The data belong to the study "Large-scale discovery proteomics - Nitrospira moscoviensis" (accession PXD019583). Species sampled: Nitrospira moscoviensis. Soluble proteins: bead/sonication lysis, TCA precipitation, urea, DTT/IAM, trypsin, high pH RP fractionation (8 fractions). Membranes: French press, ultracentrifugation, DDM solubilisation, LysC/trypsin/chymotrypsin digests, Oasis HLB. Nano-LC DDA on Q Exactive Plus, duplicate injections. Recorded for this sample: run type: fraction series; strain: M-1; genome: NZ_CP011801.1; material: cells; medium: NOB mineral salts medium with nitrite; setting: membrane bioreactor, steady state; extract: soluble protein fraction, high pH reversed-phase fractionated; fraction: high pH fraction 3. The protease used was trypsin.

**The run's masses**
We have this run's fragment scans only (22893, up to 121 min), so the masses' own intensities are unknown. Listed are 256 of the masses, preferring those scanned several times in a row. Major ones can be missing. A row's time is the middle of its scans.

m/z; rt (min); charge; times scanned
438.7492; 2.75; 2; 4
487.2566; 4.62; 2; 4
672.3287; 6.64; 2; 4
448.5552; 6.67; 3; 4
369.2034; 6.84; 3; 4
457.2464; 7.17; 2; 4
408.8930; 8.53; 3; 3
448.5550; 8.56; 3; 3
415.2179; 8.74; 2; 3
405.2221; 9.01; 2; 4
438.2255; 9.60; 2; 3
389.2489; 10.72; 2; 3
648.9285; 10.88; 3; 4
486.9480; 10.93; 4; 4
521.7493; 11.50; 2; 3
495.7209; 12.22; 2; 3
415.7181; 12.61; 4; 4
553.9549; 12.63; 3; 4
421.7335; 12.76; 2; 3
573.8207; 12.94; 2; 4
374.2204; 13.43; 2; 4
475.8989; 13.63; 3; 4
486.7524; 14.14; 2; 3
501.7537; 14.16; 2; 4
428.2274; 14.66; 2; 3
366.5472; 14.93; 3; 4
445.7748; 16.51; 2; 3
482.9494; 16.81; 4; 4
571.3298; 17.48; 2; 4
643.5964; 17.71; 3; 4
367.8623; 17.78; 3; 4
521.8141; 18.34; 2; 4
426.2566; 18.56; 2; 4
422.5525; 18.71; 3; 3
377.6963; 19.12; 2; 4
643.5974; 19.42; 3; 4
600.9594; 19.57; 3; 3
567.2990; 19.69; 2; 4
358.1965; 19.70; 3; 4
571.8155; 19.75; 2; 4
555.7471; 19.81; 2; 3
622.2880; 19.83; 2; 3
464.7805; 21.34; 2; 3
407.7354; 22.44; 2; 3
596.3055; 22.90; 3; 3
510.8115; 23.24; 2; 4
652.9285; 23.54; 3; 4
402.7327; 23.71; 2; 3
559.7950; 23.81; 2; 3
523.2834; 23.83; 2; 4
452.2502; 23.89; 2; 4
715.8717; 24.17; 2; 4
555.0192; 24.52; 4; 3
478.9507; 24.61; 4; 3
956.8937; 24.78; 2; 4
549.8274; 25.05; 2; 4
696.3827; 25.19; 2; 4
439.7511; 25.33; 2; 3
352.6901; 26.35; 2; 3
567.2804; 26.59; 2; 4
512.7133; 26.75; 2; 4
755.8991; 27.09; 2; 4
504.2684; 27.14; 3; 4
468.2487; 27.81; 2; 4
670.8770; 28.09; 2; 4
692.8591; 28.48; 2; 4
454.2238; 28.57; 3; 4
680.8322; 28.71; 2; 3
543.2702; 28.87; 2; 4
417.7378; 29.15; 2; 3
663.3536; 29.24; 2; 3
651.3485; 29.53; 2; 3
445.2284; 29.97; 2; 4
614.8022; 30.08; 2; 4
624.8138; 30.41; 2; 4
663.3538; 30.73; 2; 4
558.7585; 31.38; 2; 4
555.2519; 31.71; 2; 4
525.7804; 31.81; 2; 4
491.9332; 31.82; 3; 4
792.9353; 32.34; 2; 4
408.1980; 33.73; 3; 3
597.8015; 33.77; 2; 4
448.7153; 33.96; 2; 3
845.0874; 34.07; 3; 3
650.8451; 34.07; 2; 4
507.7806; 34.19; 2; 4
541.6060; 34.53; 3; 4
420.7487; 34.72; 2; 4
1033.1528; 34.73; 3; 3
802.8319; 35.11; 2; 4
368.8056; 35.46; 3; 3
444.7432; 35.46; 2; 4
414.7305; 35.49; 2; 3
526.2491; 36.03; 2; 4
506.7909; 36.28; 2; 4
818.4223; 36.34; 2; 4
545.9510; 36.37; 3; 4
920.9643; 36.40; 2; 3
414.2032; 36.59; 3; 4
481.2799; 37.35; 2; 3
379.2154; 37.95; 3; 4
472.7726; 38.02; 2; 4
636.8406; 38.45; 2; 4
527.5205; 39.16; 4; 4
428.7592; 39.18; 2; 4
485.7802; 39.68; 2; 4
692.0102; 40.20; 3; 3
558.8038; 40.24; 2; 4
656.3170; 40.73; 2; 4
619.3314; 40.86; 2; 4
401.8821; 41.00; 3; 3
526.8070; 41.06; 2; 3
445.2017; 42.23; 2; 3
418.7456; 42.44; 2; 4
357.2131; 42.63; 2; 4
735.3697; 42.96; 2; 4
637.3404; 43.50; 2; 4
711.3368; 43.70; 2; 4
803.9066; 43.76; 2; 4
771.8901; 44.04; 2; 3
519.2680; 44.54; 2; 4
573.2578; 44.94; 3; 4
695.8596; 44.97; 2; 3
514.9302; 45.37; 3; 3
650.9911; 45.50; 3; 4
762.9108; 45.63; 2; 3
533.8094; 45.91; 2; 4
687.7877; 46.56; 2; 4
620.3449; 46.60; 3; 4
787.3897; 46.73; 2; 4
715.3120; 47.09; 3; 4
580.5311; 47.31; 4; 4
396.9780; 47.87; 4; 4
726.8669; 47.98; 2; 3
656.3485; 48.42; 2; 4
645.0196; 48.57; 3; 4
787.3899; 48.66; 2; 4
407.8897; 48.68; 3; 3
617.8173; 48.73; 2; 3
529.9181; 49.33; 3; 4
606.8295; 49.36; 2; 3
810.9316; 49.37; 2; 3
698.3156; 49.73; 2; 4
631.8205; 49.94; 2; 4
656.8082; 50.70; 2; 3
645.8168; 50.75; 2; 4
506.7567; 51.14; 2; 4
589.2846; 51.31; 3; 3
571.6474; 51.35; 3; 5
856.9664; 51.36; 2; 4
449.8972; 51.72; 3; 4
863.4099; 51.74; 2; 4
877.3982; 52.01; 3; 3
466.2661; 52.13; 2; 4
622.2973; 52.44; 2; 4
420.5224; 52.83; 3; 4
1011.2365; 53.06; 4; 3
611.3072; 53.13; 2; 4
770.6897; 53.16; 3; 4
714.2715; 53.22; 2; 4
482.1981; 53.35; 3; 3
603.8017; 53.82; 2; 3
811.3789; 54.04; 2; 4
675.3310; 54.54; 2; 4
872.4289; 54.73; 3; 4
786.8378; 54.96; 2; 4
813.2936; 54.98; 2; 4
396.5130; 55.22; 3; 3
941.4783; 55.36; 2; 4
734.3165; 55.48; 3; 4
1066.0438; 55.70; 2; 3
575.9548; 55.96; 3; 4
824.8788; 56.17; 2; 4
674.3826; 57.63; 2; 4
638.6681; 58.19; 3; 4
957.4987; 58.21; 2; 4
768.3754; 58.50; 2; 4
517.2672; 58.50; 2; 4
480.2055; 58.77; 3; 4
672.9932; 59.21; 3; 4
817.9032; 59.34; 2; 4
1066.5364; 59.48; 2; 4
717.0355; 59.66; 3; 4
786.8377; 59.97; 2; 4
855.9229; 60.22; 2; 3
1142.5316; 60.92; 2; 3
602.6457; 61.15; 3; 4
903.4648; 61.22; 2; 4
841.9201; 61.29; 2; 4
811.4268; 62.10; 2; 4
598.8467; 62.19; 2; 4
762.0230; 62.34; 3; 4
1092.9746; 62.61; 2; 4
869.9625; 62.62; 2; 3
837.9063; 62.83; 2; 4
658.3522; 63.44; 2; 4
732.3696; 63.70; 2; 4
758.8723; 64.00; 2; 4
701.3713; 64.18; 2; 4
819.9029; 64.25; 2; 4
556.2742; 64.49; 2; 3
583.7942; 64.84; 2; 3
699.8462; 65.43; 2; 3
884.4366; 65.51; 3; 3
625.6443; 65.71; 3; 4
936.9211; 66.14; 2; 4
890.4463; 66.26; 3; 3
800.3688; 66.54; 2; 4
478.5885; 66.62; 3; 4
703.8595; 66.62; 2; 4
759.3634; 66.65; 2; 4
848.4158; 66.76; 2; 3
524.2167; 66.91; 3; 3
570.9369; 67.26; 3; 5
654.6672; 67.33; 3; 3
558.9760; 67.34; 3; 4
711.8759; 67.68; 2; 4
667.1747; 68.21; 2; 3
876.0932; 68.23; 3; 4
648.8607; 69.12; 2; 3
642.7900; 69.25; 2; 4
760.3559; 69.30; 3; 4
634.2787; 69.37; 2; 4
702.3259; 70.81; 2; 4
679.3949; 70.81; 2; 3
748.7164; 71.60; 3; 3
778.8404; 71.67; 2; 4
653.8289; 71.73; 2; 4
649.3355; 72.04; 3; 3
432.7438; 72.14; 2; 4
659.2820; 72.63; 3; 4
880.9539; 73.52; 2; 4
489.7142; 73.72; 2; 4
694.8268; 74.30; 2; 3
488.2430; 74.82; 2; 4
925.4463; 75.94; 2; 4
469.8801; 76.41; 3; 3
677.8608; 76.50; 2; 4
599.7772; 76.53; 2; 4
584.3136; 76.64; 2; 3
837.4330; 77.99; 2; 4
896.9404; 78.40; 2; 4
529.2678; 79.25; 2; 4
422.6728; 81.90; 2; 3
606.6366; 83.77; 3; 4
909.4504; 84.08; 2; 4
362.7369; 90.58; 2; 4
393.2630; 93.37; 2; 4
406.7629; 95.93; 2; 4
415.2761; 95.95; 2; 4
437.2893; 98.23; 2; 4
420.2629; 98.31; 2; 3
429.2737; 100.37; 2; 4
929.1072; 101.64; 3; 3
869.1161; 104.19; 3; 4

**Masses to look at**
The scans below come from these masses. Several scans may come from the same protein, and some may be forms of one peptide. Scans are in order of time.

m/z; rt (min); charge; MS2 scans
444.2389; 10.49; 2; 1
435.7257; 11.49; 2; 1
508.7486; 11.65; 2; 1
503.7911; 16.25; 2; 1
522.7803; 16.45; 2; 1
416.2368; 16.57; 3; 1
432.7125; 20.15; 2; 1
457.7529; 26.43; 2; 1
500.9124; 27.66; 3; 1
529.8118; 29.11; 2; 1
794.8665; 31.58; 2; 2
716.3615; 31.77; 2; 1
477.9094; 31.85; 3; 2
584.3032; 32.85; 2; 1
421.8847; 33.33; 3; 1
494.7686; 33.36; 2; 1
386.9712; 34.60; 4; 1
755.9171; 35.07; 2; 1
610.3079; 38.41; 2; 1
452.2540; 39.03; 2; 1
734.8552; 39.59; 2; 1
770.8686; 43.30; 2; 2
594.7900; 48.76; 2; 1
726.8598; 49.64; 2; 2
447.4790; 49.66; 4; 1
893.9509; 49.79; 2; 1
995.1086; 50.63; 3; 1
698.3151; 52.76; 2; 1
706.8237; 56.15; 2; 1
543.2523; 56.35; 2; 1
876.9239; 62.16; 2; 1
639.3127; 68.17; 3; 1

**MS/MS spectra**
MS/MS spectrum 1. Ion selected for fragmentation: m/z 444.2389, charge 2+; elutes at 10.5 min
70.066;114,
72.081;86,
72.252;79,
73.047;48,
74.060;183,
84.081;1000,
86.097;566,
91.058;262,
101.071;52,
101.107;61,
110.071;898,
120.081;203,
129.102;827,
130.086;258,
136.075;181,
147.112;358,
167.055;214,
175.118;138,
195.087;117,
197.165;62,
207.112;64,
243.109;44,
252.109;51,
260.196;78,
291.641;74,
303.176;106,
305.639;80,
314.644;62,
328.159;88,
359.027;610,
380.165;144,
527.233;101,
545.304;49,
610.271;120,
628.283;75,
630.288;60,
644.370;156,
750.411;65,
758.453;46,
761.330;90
Assignments:
y1+: 147.11
y2+: 260.20
y7+: 750.41
b2+: 195.09
b3+: 252.11
b4+: 380.17
b5+: 527.23
b6+: 628.28
b6++: 314.64
y1-H2O+: 129.10
y1-NH3+: 130.09
b6-H2O+: 610.27
b6-H2O++: 305.64
internal GGQ: 243.11
Imm-T: 74.06
Imm-K-NH3: 84.08
Imm-L/I: 86.10
Imm-Q: 101.07
Imm-K: 101.11
Imm-H: 110.07
Imm-F: 120.08
Assignment: HGGQFTIK
Assignment confidence: 99%

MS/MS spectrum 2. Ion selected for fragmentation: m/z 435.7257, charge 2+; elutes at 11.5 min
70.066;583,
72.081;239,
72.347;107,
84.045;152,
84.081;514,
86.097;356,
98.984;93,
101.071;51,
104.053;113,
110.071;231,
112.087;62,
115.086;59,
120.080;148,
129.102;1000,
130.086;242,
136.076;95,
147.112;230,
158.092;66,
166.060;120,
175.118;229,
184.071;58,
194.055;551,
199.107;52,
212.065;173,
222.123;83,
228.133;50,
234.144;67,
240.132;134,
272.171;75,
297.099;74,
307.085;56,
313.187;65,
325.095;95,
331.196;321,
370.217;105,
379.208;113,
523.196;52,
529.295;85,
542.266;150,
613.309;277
Assignments:
y1+: 175.12
y3+: 379.21
y4+: 542.27
y5+: 613.31
y1-NH3+: 158.09
b2-H2O+: 240.13
Imm-E-H2O: 84.05
Imm-K-NH3: 84.08
Imm-R-NH3: 112.09
Imm-F: 120.08
Imm-Y: 136.08
Assignment: EKAYGFR
Assignment confidence: 98%

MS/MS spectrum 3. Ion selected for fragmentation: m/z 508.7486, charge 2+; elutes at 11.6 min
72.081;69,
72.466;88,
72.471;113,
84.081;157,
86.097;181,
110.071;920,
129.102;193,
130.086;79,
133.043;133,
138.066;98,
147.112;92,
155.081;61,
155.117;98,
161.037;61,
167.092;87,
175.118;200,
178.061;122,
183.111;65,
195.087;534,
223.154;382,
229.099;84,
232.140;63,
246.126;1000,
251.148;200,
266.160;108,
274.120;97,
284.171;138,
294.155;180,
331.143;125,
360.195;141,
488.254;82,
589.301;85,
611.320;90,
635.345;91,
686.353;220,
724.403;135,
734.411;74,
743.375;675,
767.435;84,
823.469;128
Assignments:
y1+: 175.12
y4+: 360.20
y5+: 488.25
y6+: 589.30
y7+: 686.35
y8+: 743.38
b2+: 274.12
b3+: 331.14
a1+: 133.04
a2+: 246.13
Imm-L/I: 86.10
Assignment: C[+57.0215]LGPTQGGAR
Assignment confidence: 99%

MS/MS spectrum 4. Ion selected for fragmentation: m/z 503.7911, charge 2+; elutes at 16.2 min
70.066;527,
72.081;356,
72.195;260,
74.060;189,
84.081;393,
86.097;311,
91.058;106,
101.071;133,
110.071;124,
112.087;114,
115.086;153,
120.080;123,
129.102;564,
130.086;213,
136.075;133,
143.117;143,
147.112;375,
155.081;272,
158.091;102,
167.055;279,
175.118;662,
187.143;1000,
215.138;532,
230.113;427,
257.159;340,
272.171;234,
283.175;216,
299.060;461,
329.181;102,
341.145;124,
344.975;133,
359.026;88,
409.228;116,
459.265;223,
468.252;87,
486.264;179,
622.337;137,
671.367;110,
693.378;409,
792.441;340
Assignments:
y1+: 175.12
y2+: 272.17
y3+: 409.23
y5+: 622.34
y6+: 693.38
y7+: 792.44
b2+: 215.14
y1-NH3+: 158.09
a1+: 74.06
a2+: 187.14
Imm-P: 70.07
Imm-V: 72.08
Imm-L/I: 86.10
Imm-H: 110.07
Imm-R-NH3: 112.09
Assignment: TLVANVHPR
Assignment confidence: 99%

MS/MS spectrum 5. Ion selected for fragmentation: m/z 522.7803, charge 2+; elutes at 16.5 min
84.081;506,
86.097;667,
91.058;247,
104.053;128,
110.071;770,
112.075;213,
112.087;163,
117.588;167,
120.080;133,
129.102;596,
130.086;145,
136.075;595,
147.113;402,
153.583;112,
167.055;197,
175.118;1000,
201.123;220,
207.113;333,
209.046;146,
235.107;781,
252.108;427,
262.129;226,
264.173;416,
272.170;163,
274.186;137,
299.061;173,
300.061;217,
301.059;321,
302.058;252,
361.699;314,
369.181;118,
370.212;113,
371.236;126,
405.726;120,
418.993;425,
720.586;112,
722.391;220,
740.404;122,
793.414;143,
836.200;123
Assignments:
y1+: 175.12
y2+: 274.19
y3+: 371.24
y4++: 264.17
y6++: 370.21
y7++: 405.73
b2+: 235.11
y6-NH3+: 722.39
y6-NH3++: 361.70
a2+: 207.11
Imm-R-NH3: 112.09
Imm-Y: 136.08
Assignment: YAAPDRPVR
Assignment confidence: 99%

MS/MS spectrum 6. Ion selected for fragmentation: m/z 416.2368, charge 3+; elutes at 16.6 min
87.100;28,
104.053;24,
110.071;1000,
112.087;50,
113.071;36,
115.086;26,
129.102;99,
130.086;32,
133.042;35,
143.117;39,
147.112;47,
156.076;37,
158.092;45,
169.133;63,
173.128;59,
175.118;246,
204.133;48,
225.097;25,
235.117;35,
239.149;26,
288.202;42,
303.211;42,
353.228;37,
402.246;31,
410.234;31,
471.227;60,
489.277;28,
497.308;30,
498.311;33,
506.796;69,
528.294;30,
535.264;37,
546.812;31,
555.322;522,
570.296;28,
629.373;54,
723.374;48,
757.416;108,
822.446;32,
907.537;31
Assignments:
y1+: 175.12
y2+: 288.20
y7+: 757.42
y9++: 506.80
y10++: 555.32
b2+: 235.12
y1-NH3+: 158.09
y10-NH3++: 546.81
precursor-H2O+++: 410.23
internal PVR: 353.23
Imm-H: 110.07
Imm-R-NH3: 112.09
Assignment: HPVRPGSEVLR
Assignment confidence: 99%

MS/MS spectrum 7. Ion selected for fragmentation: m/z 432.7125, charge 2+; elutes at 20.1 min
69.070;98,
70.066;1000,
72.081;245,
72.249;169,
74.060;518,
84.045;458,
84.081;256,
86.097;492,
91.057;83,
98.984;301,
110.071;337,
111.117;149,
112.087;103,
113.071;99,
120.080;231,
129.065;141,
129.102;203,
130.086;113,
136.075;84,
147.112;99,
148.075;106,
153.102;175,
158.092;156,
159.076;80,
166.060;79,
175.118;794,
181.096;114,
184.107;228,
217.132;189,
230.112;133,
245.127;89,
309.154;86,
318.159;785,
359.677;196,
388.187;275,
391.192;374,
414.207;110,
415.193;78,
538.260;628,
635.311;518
Assignments:
y1+: 175.12
y3+: 391.19
y4+: 538.26
y5+: 635.31
y5++: 318.16
b2+: 129.07
b3+: 230.11
y1-NH3+: 158.09
y6-H2O++: 359.68
y7-H2O++: 388.19
b4-H2O+: 309.15
internal GT: 159.08
internal PF-CO: 217.13
internal PF: 245.13
Imm-P: 70.07
Imm-T: 74.06
Imm-R-NH3: 112.09
Imm-F: 120.08
Assignment: AGTPFTDR
Assignment confidence: 99%

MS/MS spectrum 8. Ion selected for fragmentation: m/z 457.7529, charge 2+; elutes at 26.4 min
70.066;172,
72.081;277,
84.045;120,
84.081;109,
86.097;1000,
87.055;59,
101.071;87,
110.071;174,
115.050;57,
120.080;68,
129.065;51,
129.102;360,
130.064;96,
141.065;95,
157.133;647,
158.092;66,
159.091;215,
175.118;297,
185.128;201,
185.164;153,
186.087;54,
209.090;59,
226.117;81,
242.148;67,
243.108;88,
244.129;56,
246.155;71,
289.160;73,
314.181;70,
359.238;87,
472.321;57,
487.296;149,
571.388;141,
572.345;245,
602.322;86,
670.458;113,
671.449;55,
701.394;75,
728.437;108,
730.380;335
Assignments:
y1+: 175.12
y2+: 246.16
y4+: 487.30
y5+: 602.32
y7+: 730.38
b2+: 185.13
b3+: 242.15
y1-NH3+: 158.09
a2+: 157.13
internal GA: 129.07
Imm-Q-NH3: 84.05
Imm-L/I: 86.10
Imm-Q: 101.07
Assignment: ALGADLQAR
Assignment confidence: 99%
Further peaks fit a co-eluting peptide: GGAGVNVLAR (2+, m/z 457.26): b2+ 115.05, b3+ 186.09, b4+ 243.11, y3+ 359.24, y5+ 572.35, y7+ 728.44

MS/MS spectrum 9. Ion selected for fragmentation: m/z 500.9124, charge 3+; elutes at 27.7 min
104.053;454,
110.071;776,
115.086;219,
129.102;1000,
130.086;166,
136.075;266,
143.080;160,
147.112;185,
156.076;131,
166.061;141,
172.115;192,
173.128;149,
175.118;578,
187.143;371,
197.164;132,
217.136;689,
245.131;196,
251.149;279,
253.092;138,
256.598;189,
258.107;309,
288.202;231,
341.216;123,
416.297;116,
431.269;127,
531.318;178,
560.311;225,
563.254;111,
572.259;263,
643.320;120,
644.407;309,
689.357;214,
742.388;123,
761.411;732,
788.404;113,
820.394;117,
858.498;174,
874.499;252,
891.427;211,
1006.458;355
Assignments:
y1+: 175.12
y3+: 431.27
y4+: 560.31
y5+: 689.36
y6+: 820.39
y7+: 891.43
y8+: 1006.46
y9++: 572.26
b2+: 245.13
y9-H2O++: 563.25
a2+: 217.14
Imm-M: 104.05
Imm-H: 110.07
Assignment: MLLHN[+0.9840]AMEEQKR
Assignment confidence: 99%

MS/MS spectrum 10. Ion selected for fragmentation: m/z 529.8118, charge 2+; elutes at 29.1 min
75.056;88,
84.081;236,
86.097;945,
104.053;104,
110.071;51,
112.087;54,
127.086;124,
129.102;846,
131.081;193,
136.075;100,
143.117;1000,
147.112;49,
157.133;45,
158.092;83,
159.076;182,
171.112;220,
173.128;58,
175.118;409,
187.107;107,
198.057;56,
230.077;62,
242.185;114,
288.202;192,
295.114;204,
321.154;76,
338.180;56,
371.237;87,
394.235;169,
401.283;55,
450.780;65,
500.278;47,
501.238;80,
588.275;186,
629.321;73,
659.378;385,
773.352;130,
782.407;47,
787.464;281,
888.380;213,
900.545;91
Assignments:
y1+: 175.12
y2+: 288.20
y3+: 401.28
y5+: 659.38
y6+: 787.46
y6++: 394.24
y7+: 900.55
y7++: 450.78
b2+: 159.08
y1-NH3+: 158.09
a2+: 131.08
internal LK: 242.19
Imm-K-NH3: 84.08
Imm-L/I: 86.10
Imm-R-NH3: 112.09
Assignment: SALKEELLR
Assignment confidence: 99%

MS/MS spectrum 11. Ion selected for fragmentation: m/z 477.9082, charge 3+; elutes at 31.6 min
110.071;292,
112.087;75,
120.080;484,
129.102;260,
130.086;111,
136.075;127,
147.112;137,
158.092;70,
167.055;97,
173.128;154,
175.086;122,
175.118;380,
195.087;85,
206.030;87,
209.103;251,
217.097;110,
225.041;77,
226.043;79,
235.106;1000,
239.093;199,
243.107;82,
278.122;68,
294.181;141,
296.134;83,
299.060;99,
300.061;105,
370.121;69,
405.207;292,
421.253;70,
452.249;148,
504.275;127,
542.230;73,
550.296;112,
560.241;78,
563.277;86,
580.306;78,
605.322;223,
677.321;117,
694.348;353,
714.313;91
Assignments:
y1+: 175.12
y3+: 405.21
y4+: 504.28
y5+: 605.32
b2+: 209.10
b3+: 296.13
b5+: 560.24
b7+: 714.31
y1-NH3+: 158.09
b3-H2O+: 278.12
b5-H2O+: 542.23
Imm-H: 110.07
Imm-R-NH3: 112.09
Imm-Y: 136.08
Assignment: AHSYTPGLTVTER
Assignment confidence: 99%

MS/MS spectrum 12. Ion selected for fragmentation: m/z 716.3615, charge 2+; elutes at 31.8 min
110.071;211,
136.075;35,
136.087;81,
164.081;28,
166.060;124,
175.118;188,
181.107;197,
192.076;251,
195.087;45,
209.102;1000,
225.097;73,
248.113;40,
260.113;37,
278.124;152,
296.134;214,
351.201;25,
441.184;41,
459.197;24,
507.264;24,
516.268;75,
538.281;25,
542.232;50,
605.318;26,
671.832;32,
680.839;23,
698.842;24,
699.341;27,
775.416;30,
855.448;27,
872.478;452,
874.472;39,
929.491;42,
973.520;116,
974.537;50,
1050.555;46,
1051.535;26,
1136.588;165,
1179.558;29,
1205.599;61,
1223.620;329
Same neutral mass as scan 11, in a different charge state and at about the same time. Recurring here: that scan's b2+, b3+, y1+ and y5+.
Assignments:
y1+: 175.12
y5+: 605.32
y8+: 872.48
y9+: 973.52
y10+: 1136.59
y11+: 1223.62
y12++: 680.84
b2+: 209.10
b3+: 296.13
b4+: 459.20
y8-NH3+: 855.45
y11-H2O+: 1205.60
y12-H2O++: 671.83
b3-H2O+: 278.12
b4-H2O+: 441.18
b5-H2O+: 542.23
a2+: 181.11
internal HS: 225.10
Imm-H: 110.07
Imm-Y: 136.08
Assignment: AHSYTPGLTVTER
Assignment confidence: 99%

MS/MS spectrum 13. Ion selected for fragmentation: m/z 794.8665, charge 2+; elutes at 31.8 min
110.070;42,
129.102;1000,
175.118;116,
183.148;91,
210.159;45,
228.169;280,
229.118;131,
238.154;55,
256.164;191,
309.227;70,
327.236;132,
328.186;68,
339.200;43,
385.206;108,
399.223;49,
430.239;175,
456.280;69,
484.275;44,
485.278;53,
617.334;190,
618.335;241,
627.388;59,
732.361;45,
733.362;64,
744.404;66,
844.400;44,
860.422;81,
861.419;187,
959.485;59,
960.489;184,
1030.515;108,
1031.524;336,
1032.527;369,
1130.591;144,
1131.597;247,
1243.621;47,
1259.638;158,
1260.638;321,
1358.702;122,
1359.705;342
Assignments:
y1+: 175.12
y4+: 430.24
Imm-H: 110.07
Assignment: AADHSVAASFSDPSAR
Assignment confidence: 60%
Lower-ranked matches: none of these (40%)

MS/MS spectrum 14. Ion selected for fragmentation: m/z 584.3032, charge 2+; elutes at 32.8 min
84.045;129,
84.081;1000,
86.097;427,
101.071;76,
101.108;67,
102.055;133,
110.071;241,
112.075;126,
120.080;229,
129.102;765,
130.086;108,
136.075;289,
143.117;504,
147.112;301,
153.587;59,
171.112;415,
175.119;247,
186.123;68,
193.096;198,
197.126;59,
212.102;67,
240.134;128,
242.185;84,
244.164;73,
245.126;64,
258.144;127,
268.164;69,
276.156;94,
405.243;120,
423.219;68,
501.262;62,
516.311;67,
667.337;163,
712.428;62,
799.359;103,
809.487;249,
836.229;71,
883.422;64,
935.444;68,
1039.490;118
Assignments:
y1+: 147.11
y2+: 276.16
y3+: 423.22
y5+: 667.34
y7+: 883.42
y9+: 1039.49
b2+: 186.12
b5+: 501.26
y1-H2O+: 129.10
y1-NH3+: 130.09
y2-H2O+: 258.14
b3-NH3+: 268.16
a1+: 101.11
Imm-E-H2O: 84.05
Imm-K-NH3: 84.08
Imm-E: 102.06
Imm-F: 120.08
Assignment: KGVSEPFFEK
Assignment confidence: 99%

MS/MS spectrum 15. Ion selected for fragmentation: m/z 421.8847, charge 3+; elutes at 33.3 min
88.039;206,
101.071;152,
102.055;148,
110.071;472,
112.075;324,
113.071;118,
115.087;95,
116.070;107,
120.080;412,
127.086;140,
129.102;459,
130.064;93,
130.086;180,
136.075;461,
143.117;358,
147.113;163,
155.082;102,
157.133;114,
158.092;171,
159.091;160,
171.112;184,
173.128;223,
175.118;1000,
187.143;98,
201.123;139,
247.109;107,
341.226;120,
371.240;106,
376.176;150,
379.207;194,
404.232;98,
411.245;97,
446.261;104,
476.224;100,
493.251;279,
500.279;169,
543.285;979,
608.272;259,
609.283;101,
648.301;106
Assignments:
y1+: 175.12
y3+: 379.21
y4+: 493.25
y5+: 608.27
b3+: 341.23
b5+: 543.29
y1-NH3+: 158.09
y4-NH3+: 476.22
b2-NH3++: 127.09
Imm-D: 88.04
Imm-F: 120.08
Assignment: RLASDIDNGFR
Assignment confidence: 99%

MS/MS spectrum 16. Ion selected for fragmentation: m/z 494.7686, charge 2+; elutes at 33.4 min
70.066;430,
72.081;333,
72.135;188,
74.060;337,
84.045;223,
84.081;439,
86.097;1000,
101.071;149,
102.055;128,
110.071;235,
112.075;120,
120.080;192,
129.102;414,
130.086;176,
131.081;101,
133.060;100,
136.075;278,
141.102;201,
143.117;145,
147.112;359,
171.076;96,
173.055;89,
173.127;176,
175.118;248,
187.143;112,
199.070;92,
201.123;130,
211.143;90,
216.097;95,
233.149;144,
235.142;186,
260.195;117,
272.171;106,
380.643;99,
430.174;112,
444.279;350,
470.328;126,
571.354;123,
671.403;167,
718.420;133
Assignments:
y1+: 147.11
y2+: 260.20
y4+: 444.28
y7+: 671.40
y1-H2O+: 129.10
y1-NH3+: 130.09
b2-H2O+: 199.07
a1+: 102.06
internal TGG: 216.10
Imm-P: 70.07
Imm-T: 74.06
Imm-E-H2O: 84.05
Imm-K-NH3: 84.08
Imm-L/I: 86.10
Assignment: ESTGGLPSLK
Assignment confidence: 90%

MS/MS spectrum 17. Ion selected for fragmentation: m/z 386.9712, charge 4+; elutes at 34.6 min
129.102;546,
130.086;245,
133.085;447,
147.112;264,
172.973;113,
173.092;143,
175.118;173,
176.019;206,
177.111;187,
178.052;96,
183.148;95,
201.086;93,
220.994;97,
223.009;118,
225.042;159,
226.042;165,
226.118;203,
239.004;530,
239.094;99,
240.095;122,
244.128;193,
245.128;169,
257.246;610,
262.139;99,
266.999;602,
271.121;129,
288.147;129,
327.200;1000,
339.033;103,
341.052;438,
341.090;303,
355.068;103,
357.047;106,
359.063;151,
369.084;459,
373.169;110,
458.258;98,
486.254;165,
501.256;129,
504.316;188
Assignments:
y1+: 147.11
y4+: 504.32
b2+: 244.13
b3+: 373.17
b4+: 486.25
y1-H2O+: 129.10
y1-NH3+: 130.09
b2-H2O+: 226.12
a4+: 458.26
Assignment: KDEILAENKPFIK
Assignment confidence: 90%

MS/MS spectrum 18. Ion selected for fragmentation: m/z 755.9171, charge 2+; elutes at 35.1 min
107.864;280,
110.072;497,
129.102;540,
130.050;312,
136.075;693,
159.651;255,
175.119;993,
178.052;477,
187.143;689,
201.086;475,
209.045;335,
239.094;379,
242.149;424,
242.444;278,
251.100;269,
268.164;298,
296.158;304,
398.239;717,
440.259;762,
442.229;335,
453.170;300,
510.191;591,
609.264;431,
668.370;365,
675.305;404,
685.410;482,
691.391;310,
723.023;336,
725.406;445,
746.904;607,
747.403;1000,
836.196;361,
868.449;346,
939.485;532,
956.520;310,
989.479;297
Assignments:
y1+: 175.12
y6+: 685.41
y9+: 956.52
y13++: 691.39
b2+: 201.09
b4+: 442.23
b3-H2O+: 296.16
precursor-NH3++: 747.40
Assignment: EALQIAAEPVGTRR
Assignment confidence: 90%

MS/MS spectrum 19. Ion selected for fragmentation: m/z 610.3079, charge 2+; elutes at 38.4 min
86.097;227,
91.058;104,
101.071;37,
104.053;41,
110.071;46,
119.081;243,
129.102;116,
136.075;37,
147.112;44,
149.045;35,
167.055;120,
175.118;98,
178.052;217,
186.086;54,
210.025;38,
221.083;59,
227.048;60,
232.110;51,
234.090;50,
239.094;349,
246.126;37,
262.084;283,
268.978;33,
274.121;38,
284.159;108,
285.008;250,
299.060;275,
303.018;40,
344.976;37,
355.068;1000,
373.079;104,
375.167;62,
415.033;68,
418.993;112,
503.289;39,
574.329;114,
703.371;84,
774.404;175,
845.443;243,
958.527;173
Assignments:
y1+: 175.12
y5+: 503.29
y6+: 574.33
y7+: 703.37
y8+: 774.40
y9+: 845.44
y10+: 958.53
b2+: 262.08
b3+: 375.17
a2+: 234.09
Imm-L/I: 86.10
Assignment: TC[+57.0215]LAAEAATVGR
Assignment confidence: 99%

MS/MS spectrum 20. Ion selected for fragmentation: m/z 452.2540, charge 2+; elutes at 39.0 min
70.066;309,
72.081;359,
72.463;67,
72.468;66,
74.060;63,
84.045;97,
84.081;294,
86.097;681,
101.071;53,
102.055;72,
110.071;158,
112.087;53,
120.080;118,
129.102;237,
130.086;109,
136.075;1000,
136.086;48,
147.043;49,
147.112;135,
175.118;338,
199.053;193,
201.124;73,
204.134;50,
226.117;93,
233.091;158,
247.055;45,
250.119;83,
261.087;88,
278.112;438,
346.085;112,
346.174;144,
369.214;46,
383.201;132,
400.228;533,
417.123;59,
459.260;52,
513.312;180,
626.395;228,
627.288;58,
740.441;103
Assignments:
y1+: 175.12
y3+: 400.23
y4+: 513.31
y5+: 626.40
y6+: 740.44
b2+: 278.11
y3-NH3+: 383.20
b2-NH3+: 261.09
a2+: 250.12
internal PQ: 226.12
Imm-P: 70.07
Imm-Q-NH3: 84.05
Imm-L/I: 86.10
Imm-Q: 101.07
Imm-R-NH3: 112.09
Imm-Y: 136.08
Assignment: YNLLPQR
Assignment confidence: 99%

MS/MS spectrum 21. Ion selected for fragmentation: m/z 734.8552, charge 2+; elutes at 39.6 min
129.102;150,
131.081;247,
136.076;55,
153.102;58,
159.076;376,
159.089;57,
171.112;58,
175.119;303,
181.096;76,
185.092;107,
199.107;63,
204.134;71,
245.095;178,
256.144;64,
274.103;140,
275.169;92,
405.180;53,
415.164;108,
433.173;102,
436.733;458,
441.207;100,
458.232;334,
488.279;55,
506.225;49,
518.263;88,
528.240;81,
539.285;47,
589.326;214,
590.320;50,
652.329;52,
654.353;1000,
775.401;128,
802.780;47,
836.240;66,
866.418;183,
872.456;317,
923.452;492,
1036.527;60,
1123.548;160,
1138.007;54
Assignments:
y1+: 175.12
y4+: 458.23
y6+: 654.35
y8+: 866.42
y9+: 923.45
y10+: 1036.53
y11+: 1123.55
b2+: 199.11
b4+: 433.17
y4-NH3+: 441.21
y5-H2O+: 539.29
b2-H2O+: 181.10
b4-H2O+: 415.16
b5-H2O+: 528.24
a2+: 171.11
a4+: 405.18
internal PM[+15.9949]: 245.10
Assignment: TPM[+15.9949]SLGPDPVPADR
Assignment confidence: 90%

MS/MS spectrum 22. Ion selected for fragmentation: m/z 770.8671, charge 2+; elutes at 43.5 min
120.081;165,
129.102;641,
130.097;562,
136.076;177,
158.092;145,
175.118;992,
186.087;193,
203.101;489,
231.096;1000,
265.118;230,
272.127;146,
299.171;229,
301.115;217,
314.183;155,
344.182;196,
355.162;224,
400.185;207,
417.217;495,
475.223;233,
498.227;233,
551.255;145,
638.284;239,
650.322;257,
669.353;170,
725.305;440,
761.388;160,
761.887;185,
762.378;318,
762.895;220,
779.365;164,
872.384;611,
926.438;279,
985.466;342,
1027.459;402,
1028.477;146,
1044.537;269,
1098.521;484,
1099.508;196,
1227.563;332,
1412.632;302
Assignments:
y1+: 175.12
y4+: 551.26
y5+: 650.32
y6+: 779.37
y7+: 926.44
y9+: 1098.52
y10+: 1227.56
y12+: 1412.63
b3+: 314.18
b7+: 762.38
y1-NH3+: 158.09
Imm-F: 120.08
Assignment: KGQEATFEVFNDR
Assignment confidence: 99%

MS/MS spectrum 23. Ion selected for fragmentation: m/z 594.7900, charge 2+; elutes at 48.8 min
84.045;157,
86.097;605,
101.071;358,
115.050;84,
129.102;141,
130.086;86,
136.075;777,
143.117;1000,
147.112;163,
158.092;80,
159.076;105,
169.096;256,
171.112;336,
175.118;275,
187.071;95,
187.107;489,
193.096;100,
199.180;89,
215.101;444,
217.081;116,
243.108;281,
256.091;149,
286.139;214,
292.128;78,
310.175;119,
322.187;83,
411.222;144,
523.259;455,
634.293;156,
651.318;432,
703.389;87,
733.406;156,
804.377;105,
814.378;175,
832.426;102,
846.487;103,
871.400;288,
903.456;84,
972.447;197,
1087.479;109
Assignments:
y1+: 147.11
y2+: 310.18
y3+: 411.22
y6+: 804.38
b2+: 171.11
b3+: 286.14
y1-H2O+: 129.10
y1-NH3+: 130.09
a2+: 143.12
Imm-E-H2O: 84.05
Imm-L/I: 86.10
Imm-Y: 136.08
Assignment: GLDVETYTYK
Assignment confidence: 99%

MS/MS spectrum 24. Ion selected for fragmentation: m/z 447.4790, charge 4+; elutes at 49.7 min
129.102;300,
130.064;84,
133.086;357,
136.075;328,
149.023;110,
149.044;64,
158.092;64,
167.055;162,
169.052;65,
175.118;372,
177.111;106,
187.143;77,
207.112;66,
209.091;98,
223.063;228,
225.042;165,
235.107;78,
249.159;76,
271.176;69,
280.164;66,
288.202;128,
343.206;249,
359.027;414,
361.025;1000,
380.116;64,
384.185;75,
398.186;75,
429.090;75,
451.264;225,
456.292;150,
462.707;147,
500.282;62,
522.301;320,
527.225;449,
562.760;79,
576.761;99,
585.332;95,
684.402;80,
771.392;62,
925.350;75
Assignments:
y1+: 175.12
y2+: 288.20
y3+: 451.26
y4+: 522.30
b7++: 398.19
b8++: 462.71
b9++: 527.23
b10++: 576.76
y1-NH3+: 158.09
y2-NH3+: 271.18
Imm-Y: 136.08
Assignment: KVDEGEHEEVLAYLR
Assignment confidence: 99%

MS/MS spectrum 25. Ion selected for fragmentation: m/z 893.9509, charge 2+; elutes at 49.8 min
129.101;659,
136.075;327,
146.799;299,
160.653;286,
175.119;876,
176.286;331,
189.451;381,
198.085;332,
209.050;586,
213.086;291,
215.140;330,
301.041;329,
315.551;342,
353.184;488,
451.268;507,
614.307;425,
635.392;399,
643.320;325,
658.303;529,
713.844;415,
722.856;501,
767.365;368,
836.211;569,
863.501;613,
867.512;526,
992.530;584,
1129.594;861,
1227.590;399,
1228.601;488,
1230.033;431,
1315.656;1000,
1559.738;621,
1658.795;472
Assignments:
y1+: 175.12
y3+: 451.27
y5+: 635.39
y7+: 863.50
y8+: 992.53
y9+: 1129.59
y11+: 1315.66
y12++: 722.86
y13+: 1559.74
y14+: 1658.80
b6+: 658.30
y12-H2O++: 713.84
Imm-Y: 136.08
Assignment: KVDEGEHEEVLAYLR
Assignment confidence: 99%

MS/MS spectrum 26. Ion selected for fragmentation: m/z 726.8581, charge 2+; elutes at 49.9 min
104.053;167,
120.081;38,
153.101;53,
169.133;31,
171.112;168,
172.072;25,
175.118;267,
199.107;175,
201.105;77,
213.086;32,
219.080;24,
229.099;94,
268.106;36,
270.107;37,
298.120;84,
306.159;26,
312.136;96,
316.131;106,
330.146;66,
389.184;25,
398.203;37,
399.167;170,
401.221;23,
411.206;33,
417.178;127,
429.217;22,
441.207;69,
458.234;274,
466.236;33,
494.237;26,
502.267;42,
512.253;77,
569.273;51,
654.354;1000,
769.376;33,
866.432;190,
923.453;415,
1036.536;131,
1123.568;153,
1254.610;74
Against scan 21, this peptide measures about 15.99 Da lighter. Recurring here: scan 21's b2+, y1+, y4+, y6+, y8+, y9+, y10+ and y11+. Shifted by that mass: scan 21's b4+ to 417.18.
Assignments:
y1+: 175.12
y4+: 458.23
y6+: 654.35
y7+: 769.38
y8+: 866.43
y9+: 923.45
y10+: 1036.54
y11+: 1123.57
y12+: 1254.61
b2+: 199.11
b3+: 330.15
b4+: 417.18
y4-NH3+: 441.21
b3-H2O+: 312.14
b4-H2O+: 399.17
b5-H2O+: 512.25
b6-H2O+: 569.27
a2+: 171.11
a4+: 389.18
internal PM-CO: 201.11
internal PD: 213.09
internal MS: 219.08
internal PM: 229.10
internal GPD: 270.11
internal PMS-H2O: 298.12
internal PMS: 316.13
internal PMSL: 429.22
Imm-M: 104.05
Assignment: TPMSLGPDPVPADR
Assignment confidence: 99%

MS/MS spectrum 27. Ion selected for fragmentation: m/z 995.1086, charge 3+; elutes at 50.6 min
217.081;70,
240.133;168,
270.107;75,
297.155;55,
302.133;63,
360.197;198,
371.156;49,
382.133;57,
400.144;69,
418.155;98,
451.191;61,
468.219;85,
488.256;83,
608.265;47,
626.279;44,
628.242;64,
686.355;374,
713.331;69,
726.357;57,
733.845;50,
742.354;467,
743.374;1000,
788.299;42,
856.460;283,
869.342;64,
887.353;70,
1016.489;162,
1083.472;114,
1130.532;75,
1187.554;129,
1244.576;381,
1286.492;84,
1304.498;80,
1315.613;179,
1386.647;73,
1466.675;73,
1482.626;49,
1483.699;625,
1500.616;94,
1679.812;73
Compared with scan 3, this peptide measures about 1966.82 Da heavier. The peaks in common include that scan's y4+, y5+, y7+ and y8+.
Assignments:
y4+: 360.20
y5+: 488.26
y7+: 686.36
y8+: 743.37
y9+: 856.46
y10+: 1016.49
y11+: 1130.53
y12+: 1187.55
y13+: 1244.58
y14+: 1315.61
y15+: 1386.65
y16+: 1483.70
y16++: 742.35
y18+: 1679.81
b2+: 217.08
b5+: 418.16
b9+: 788.30
b14+: 1304.50
b16+: 1500.62
y16-NH3+: 1466.68
y16-NH3++: 733.85
b5-H2O+: 400.14
b14-H2O+: 1286.49
internal PAA: 240.13
internal PGD: 270.11
internal PAAG: 297.16
internal PGDT: 371.16
internal PAAGGN: 468.22
Assignment: SEGGSPGDTGPTC[+57.0215]TPVPAAGGNC[+57.0215]LGPTQGGAR
Assignment confidence: 99%

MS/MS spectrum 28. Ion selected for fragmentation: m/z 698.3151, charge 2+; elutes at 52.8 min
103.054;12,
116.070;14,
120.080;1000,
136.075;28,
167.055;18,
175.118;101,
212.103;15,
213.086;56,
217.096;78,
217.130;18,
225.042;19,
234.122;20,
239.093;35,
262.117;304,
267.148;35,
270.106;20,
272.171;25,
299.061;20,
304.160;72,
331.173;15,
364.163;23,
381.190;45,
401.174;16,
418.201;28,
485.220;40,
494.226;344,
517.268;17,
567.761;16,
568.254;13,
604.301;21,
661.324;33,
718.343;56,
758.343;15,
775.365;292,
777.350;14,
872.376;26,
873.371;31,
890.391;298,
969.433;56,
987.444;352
Assignments:
y1+: 175.12
y2+: 304.16
y3+: 418.20
y4+: 517.27
y5+: 604.30
y6+: 661.32
y7+: 718.34
y8+: 775.37
y9+: 890.39
y10+: 987.44
y10++: 494.23
y11++: 567.76
b3+: 262.12
y3-NH3+: 401.17
y8-NH3+: 758.34
y9-H2O+: 872.38
y9-NH3+: 873.37
y10-H2O+: 969.43
y10-H2O++: 485.22
a3+: 234.12
internal PN[+0.9840]: 213.09
internal PN[+0.9840]G: 270.11
Imm-F: 120.08
Assignment: GGFFPN[+0.9840]GGGSVNER
Assignment confidence: 99%

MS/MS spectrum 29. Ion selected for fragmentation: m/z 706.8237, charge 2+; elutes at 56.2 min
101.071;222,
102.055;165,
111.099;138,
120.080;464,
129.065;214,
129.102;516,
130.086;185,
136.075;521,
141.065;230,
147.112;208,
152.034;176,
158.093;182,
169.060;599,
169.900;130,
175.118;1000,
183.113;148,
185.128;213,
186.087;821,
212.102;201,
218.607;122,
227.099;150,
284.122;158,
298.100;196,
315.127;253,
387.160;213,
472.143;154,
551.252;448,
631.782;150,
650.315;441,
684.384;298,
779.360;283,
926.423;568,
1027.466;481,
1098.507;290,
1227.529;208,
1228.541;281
Against scan 22, this peptide measures about 128.09 Da lighter. Recurring here: that scan's y1+, y4+, y5+, y6+, y7+ and y9+.
Assignments:
y1+: 175.12
y4+: 551.25
y5+: 650.32
y6+: 779.36
y7+: 926.42
y8+: 1027.47
y9+: 1098.51
y10+: 1227.53
b2+: 186.09
b3+: 315.13
y3-NH3+: 387.16
b2-NH3+: 169.06
b3-NH3+: 298.10
a2+: 158.09
Imm-Q: 101.07
Imm-E: 102.06
Imm-F: 120.08
y10+ iso1: 1228.54
Assignment: GQEATFEVFNDR
Assignment confidence: 99%

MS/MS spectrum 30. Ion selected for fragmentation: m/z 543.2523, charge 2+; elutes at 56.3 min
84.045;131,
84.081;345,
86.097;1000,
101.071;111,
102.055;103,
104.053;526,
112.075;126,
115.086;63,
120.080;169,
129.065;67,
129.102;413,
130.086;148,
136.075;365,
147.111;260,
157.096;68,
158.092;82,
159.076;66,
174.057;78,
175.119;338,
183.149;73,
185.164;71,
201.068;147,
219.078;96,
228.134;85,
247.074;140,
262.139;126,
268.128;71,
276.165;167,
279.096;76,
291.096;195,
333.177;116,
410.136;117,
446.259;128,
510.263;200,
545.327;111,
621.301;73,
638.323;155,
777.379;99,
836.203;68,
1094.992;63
Assignments:
y1+: 147.11
y2+: 262.14
y3+: 333.18
y4+: 446.26
y5+: 545.33
b2+: 247.07
b3+: 410.14
y1-H2O+: 129.10
y1-NH3+: 130.09
a2+: 219.08
internal DY: 279.10
Imm-K-NH3: 84.08
Imm-L/I: 86.10
Imm-M: 104.05
Imm-Y: 136.08
Assignment: MDYMVLADK
Assignment confidence: 99%

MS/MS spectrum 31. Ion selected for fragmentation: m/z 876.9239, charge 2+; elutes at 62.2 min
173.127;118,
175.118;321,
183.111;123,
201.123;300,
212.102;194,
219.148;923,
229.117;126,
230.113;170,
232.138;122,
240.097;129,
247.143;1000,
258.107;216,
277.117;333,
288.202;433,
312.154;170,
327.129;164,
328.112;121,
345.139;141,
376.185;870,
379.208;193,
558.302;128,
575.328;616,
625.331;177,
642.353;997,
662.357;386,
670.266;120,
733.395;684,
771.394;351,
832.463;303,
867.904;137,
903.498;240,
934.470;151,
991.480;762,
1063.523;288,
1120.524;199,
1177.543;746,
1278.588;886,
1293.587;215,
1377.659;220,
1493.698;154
Assignments:
y1+: 175.12
y2+: 288.20
y6+: 642.35
y7+: 771.39
y9+: 991.48
y10+: 1120.52
y11+: 1177.54
y12+: 1278.59
y13+: 1377.66
b2+: 247.14
b3+: 376.19
y6-NH3+: 625.33
a2+: 219.15
internal VT-CO: 173.13
internal VT-H2O: 183.11
internal VT: 201.12
internal EV: 229.12
internal AGE-H2O: 240.10
internal AGE: 258.11
internal FE: 277.12
internal TGEG: 345.14
Assignment: VFEVTGEGYEPAGEIR
Assignment confidence: 99%

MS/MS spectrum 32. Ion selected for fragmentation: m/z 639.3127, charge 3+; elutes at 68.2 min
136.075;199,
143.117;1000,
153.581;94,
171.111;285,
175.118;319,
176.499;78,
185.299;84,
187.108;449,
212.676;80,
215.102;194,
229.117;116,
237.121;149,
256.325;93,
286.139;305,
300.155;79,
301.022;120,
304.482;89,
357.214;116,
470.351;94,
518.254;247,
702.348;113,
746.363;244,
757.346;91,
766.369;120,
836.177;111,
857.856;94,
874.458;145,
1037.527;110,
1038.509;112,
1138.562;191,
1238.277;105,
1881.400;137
Relative to scan 23, the neutral mass is about 727.35 Da heavier. The peaks in common include that scan's b2+ and b3+. Moved by the same mass: scan 23's y1+ to 874.46 (y7+ here), y2+ to 1037.53 (y8+ here), y3+ to 1138.56 (y9+ here).
Assignments:
y1+: 175.12
y4+: 518.25
y6+: 746.36
y7+: 874.46
y8+: 1037.53
y9+: 1138.56
y12++: 766.37
b2+: 171.11
b3+: 286.14
y12-H2O++: 757.35
a2+: 143.12
internal DV-CO: 187.11
internal DV: 215.10
internal LD: 229.12
internal KLD: 357.21
Imm-Y: 136.08
Assignment: GLDVETYTYKLDEVDR
Assignment confidence: 99%

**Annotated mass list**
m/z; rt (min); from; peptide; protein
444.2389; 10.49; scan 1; HGGQFTIK; histidine kinase (A0A0K2GFP7)
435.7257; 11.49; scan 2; EKAYGFR; ureB
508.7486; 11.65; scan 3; C[+57.0215]LGPTQGGAR; Uncharacterized protein (A0A0K2G9Z6)
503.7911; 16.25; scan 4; TLVANVHPR; Putative Mercuric reductase (A0A0K2G917)
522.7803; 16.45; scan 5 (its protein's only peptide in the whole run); YAAPDRPVR; histidine kinase (A0A0K2GHJ7) (rests on one peptide)
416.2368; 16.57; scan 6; HPVRPGSEVLR; purK
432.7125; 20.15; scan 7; AGTPFTDR; histidine kinase (A0A0K2GFP7)
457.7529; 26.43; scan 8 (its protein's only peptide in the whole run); ALGADLQAR; Uncharacterized protein (A0A0K2GDP4) (rests on one peptide)
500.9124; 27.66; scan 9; MLLHN[+0.9840]AMEEQKR; Uncharacterized protein (A0A0K2GJ68)
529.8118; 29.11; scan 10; SALKEELLR; CHASE3 domain-containing protein (A0A0K2GJ01)
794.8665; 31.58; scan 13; AADHSVAASFSDPSAR (uncertain); purK, if the peptide is right
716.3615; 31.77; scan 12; AHSYTPGLTVTER; KOW domain-containing protein (A0A0K2GFR2)
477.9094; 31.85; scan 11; AHSYTPGLTVTER; KOW domain-containing protein (A0A0K2GFR2)
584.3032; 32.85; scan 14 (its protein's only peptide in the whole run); KGVSEPFFEK; sqr (rests on one peptide)
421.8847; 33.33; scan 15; RLASDIDNGFR; CHASE3 domain-containing protein (A0A0K2GJ01)
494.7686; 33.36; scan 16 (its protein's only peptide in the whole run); ESTGGLPSLK; Formimidoyltransferase-cyclodeaminase (A0A0K2GIX2) (rests on one peptide)
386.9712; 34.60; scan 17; KDEILAENKPFIK; KOW domain-containing protein (A0A0K2GFR2)
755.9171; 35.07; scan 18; EALQIAAEPVGTRR; histidine kinase (A0A0K2GFP7)
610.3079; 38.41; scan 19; TC[+57.0215]LAAEAATVGR; histidine kinase (A0A0K2GFP7)
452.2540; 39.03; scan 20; YNLLPQR; bioB
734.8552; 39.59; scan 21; TPM[+15.9949]SLGPDPVPADR; Cyclophilin TM1367-like domain-containing protein (A0A0K2GAA9)
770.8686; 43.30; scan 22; KGQEATFEVFNDR; Uncharacterized protein (A0A0K2GC31)
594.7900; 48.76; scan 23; GLDVETYTYK; Putative Mercuric reductase (A0A0K2G917)
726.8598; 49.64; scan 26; TPMSLGPDPVPADR; Cyclophilin TM1367-like domain-containing protein (A0A0K2GAA9)
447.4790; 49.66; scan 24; KVDEGEHEEVLAYLR; CHASE3 domain-containing protein (A0A0K2GJ01)
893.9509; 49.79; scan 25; KVDEGEHEEVLAYLR; CHASE3 domain-containing protein (A0A0K2GJ01)
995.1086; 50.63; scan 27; SEGGSPGDTGPTC[+57.0215]TPVPAAGGNC[+57.0215]LGPTQGGAR; Uncharacterized protein (A0A0K2G9Z6)
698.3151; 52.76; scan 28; GGFFPN[+0.9840]GGGSVNER; Uncharacterized protein (A0A0K2G9Z6)
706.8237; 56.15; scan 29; GQEATFEVFNDR; Uncharacterized protein (A0A0K2GC31)
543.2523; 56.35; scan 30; MDYMVLADK; bioB
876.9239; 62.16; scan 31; VFEVTGEGYEPAGEIR; yloB
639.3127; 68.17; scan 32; GLDVETYTYKLDEVDR; Putative Mercuric reductase (A0A0K2G917)

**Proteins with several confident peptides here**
- Scans 1, 7, 18 and 19: 4 peptides of histidine kinase (NITMOv2_3002, A0A0K2GFP7). These scans cover residues 85-98, 140-151, 384-391 and 641-648 of its 667 residues.
- Scans 3, 27 and 28: 3 peptides of Uncharacterized protein (NITMOv2_1266, A0A0K2G9Z6). These scans cover residues 159-172 and 206-237 of its 322 residues.
- Scans 4, 23 and 32: 3 peptides of Putative Mercuric reductase (NITMOv2_1011, A0A0K2G917). These scans cover residues 18-26 and 407-422 of its 517 residues.
- Scans 10, 15, 24 and 25: 3 peptides of CHASE3 domain-containing protein (NITMOv2_4532, A0A0K2GJ01). These scans cover residues 47-55, 58-68 and 130-144 of its 213 residues.
- Scans 11, 12 and 17: 2 peptides of KOW domain-containing protein (NITMOv2_3301, A0A0K2GFR2). These scans cover residues 2-14 and 82-94 of its 375 residues.
- Scans 20 and 30: 2 peptides of Biotin synthase (bioB, A0A0K2GA04). These scans cover residues 1-9 and 84-90 of its 330 residues.
- Scans 22 and 29: 2 peptides of Uncharacterized protein (NITMOv2_2093, A0A0K2GC31). These scans cover residues 44-56 of its 121 residues.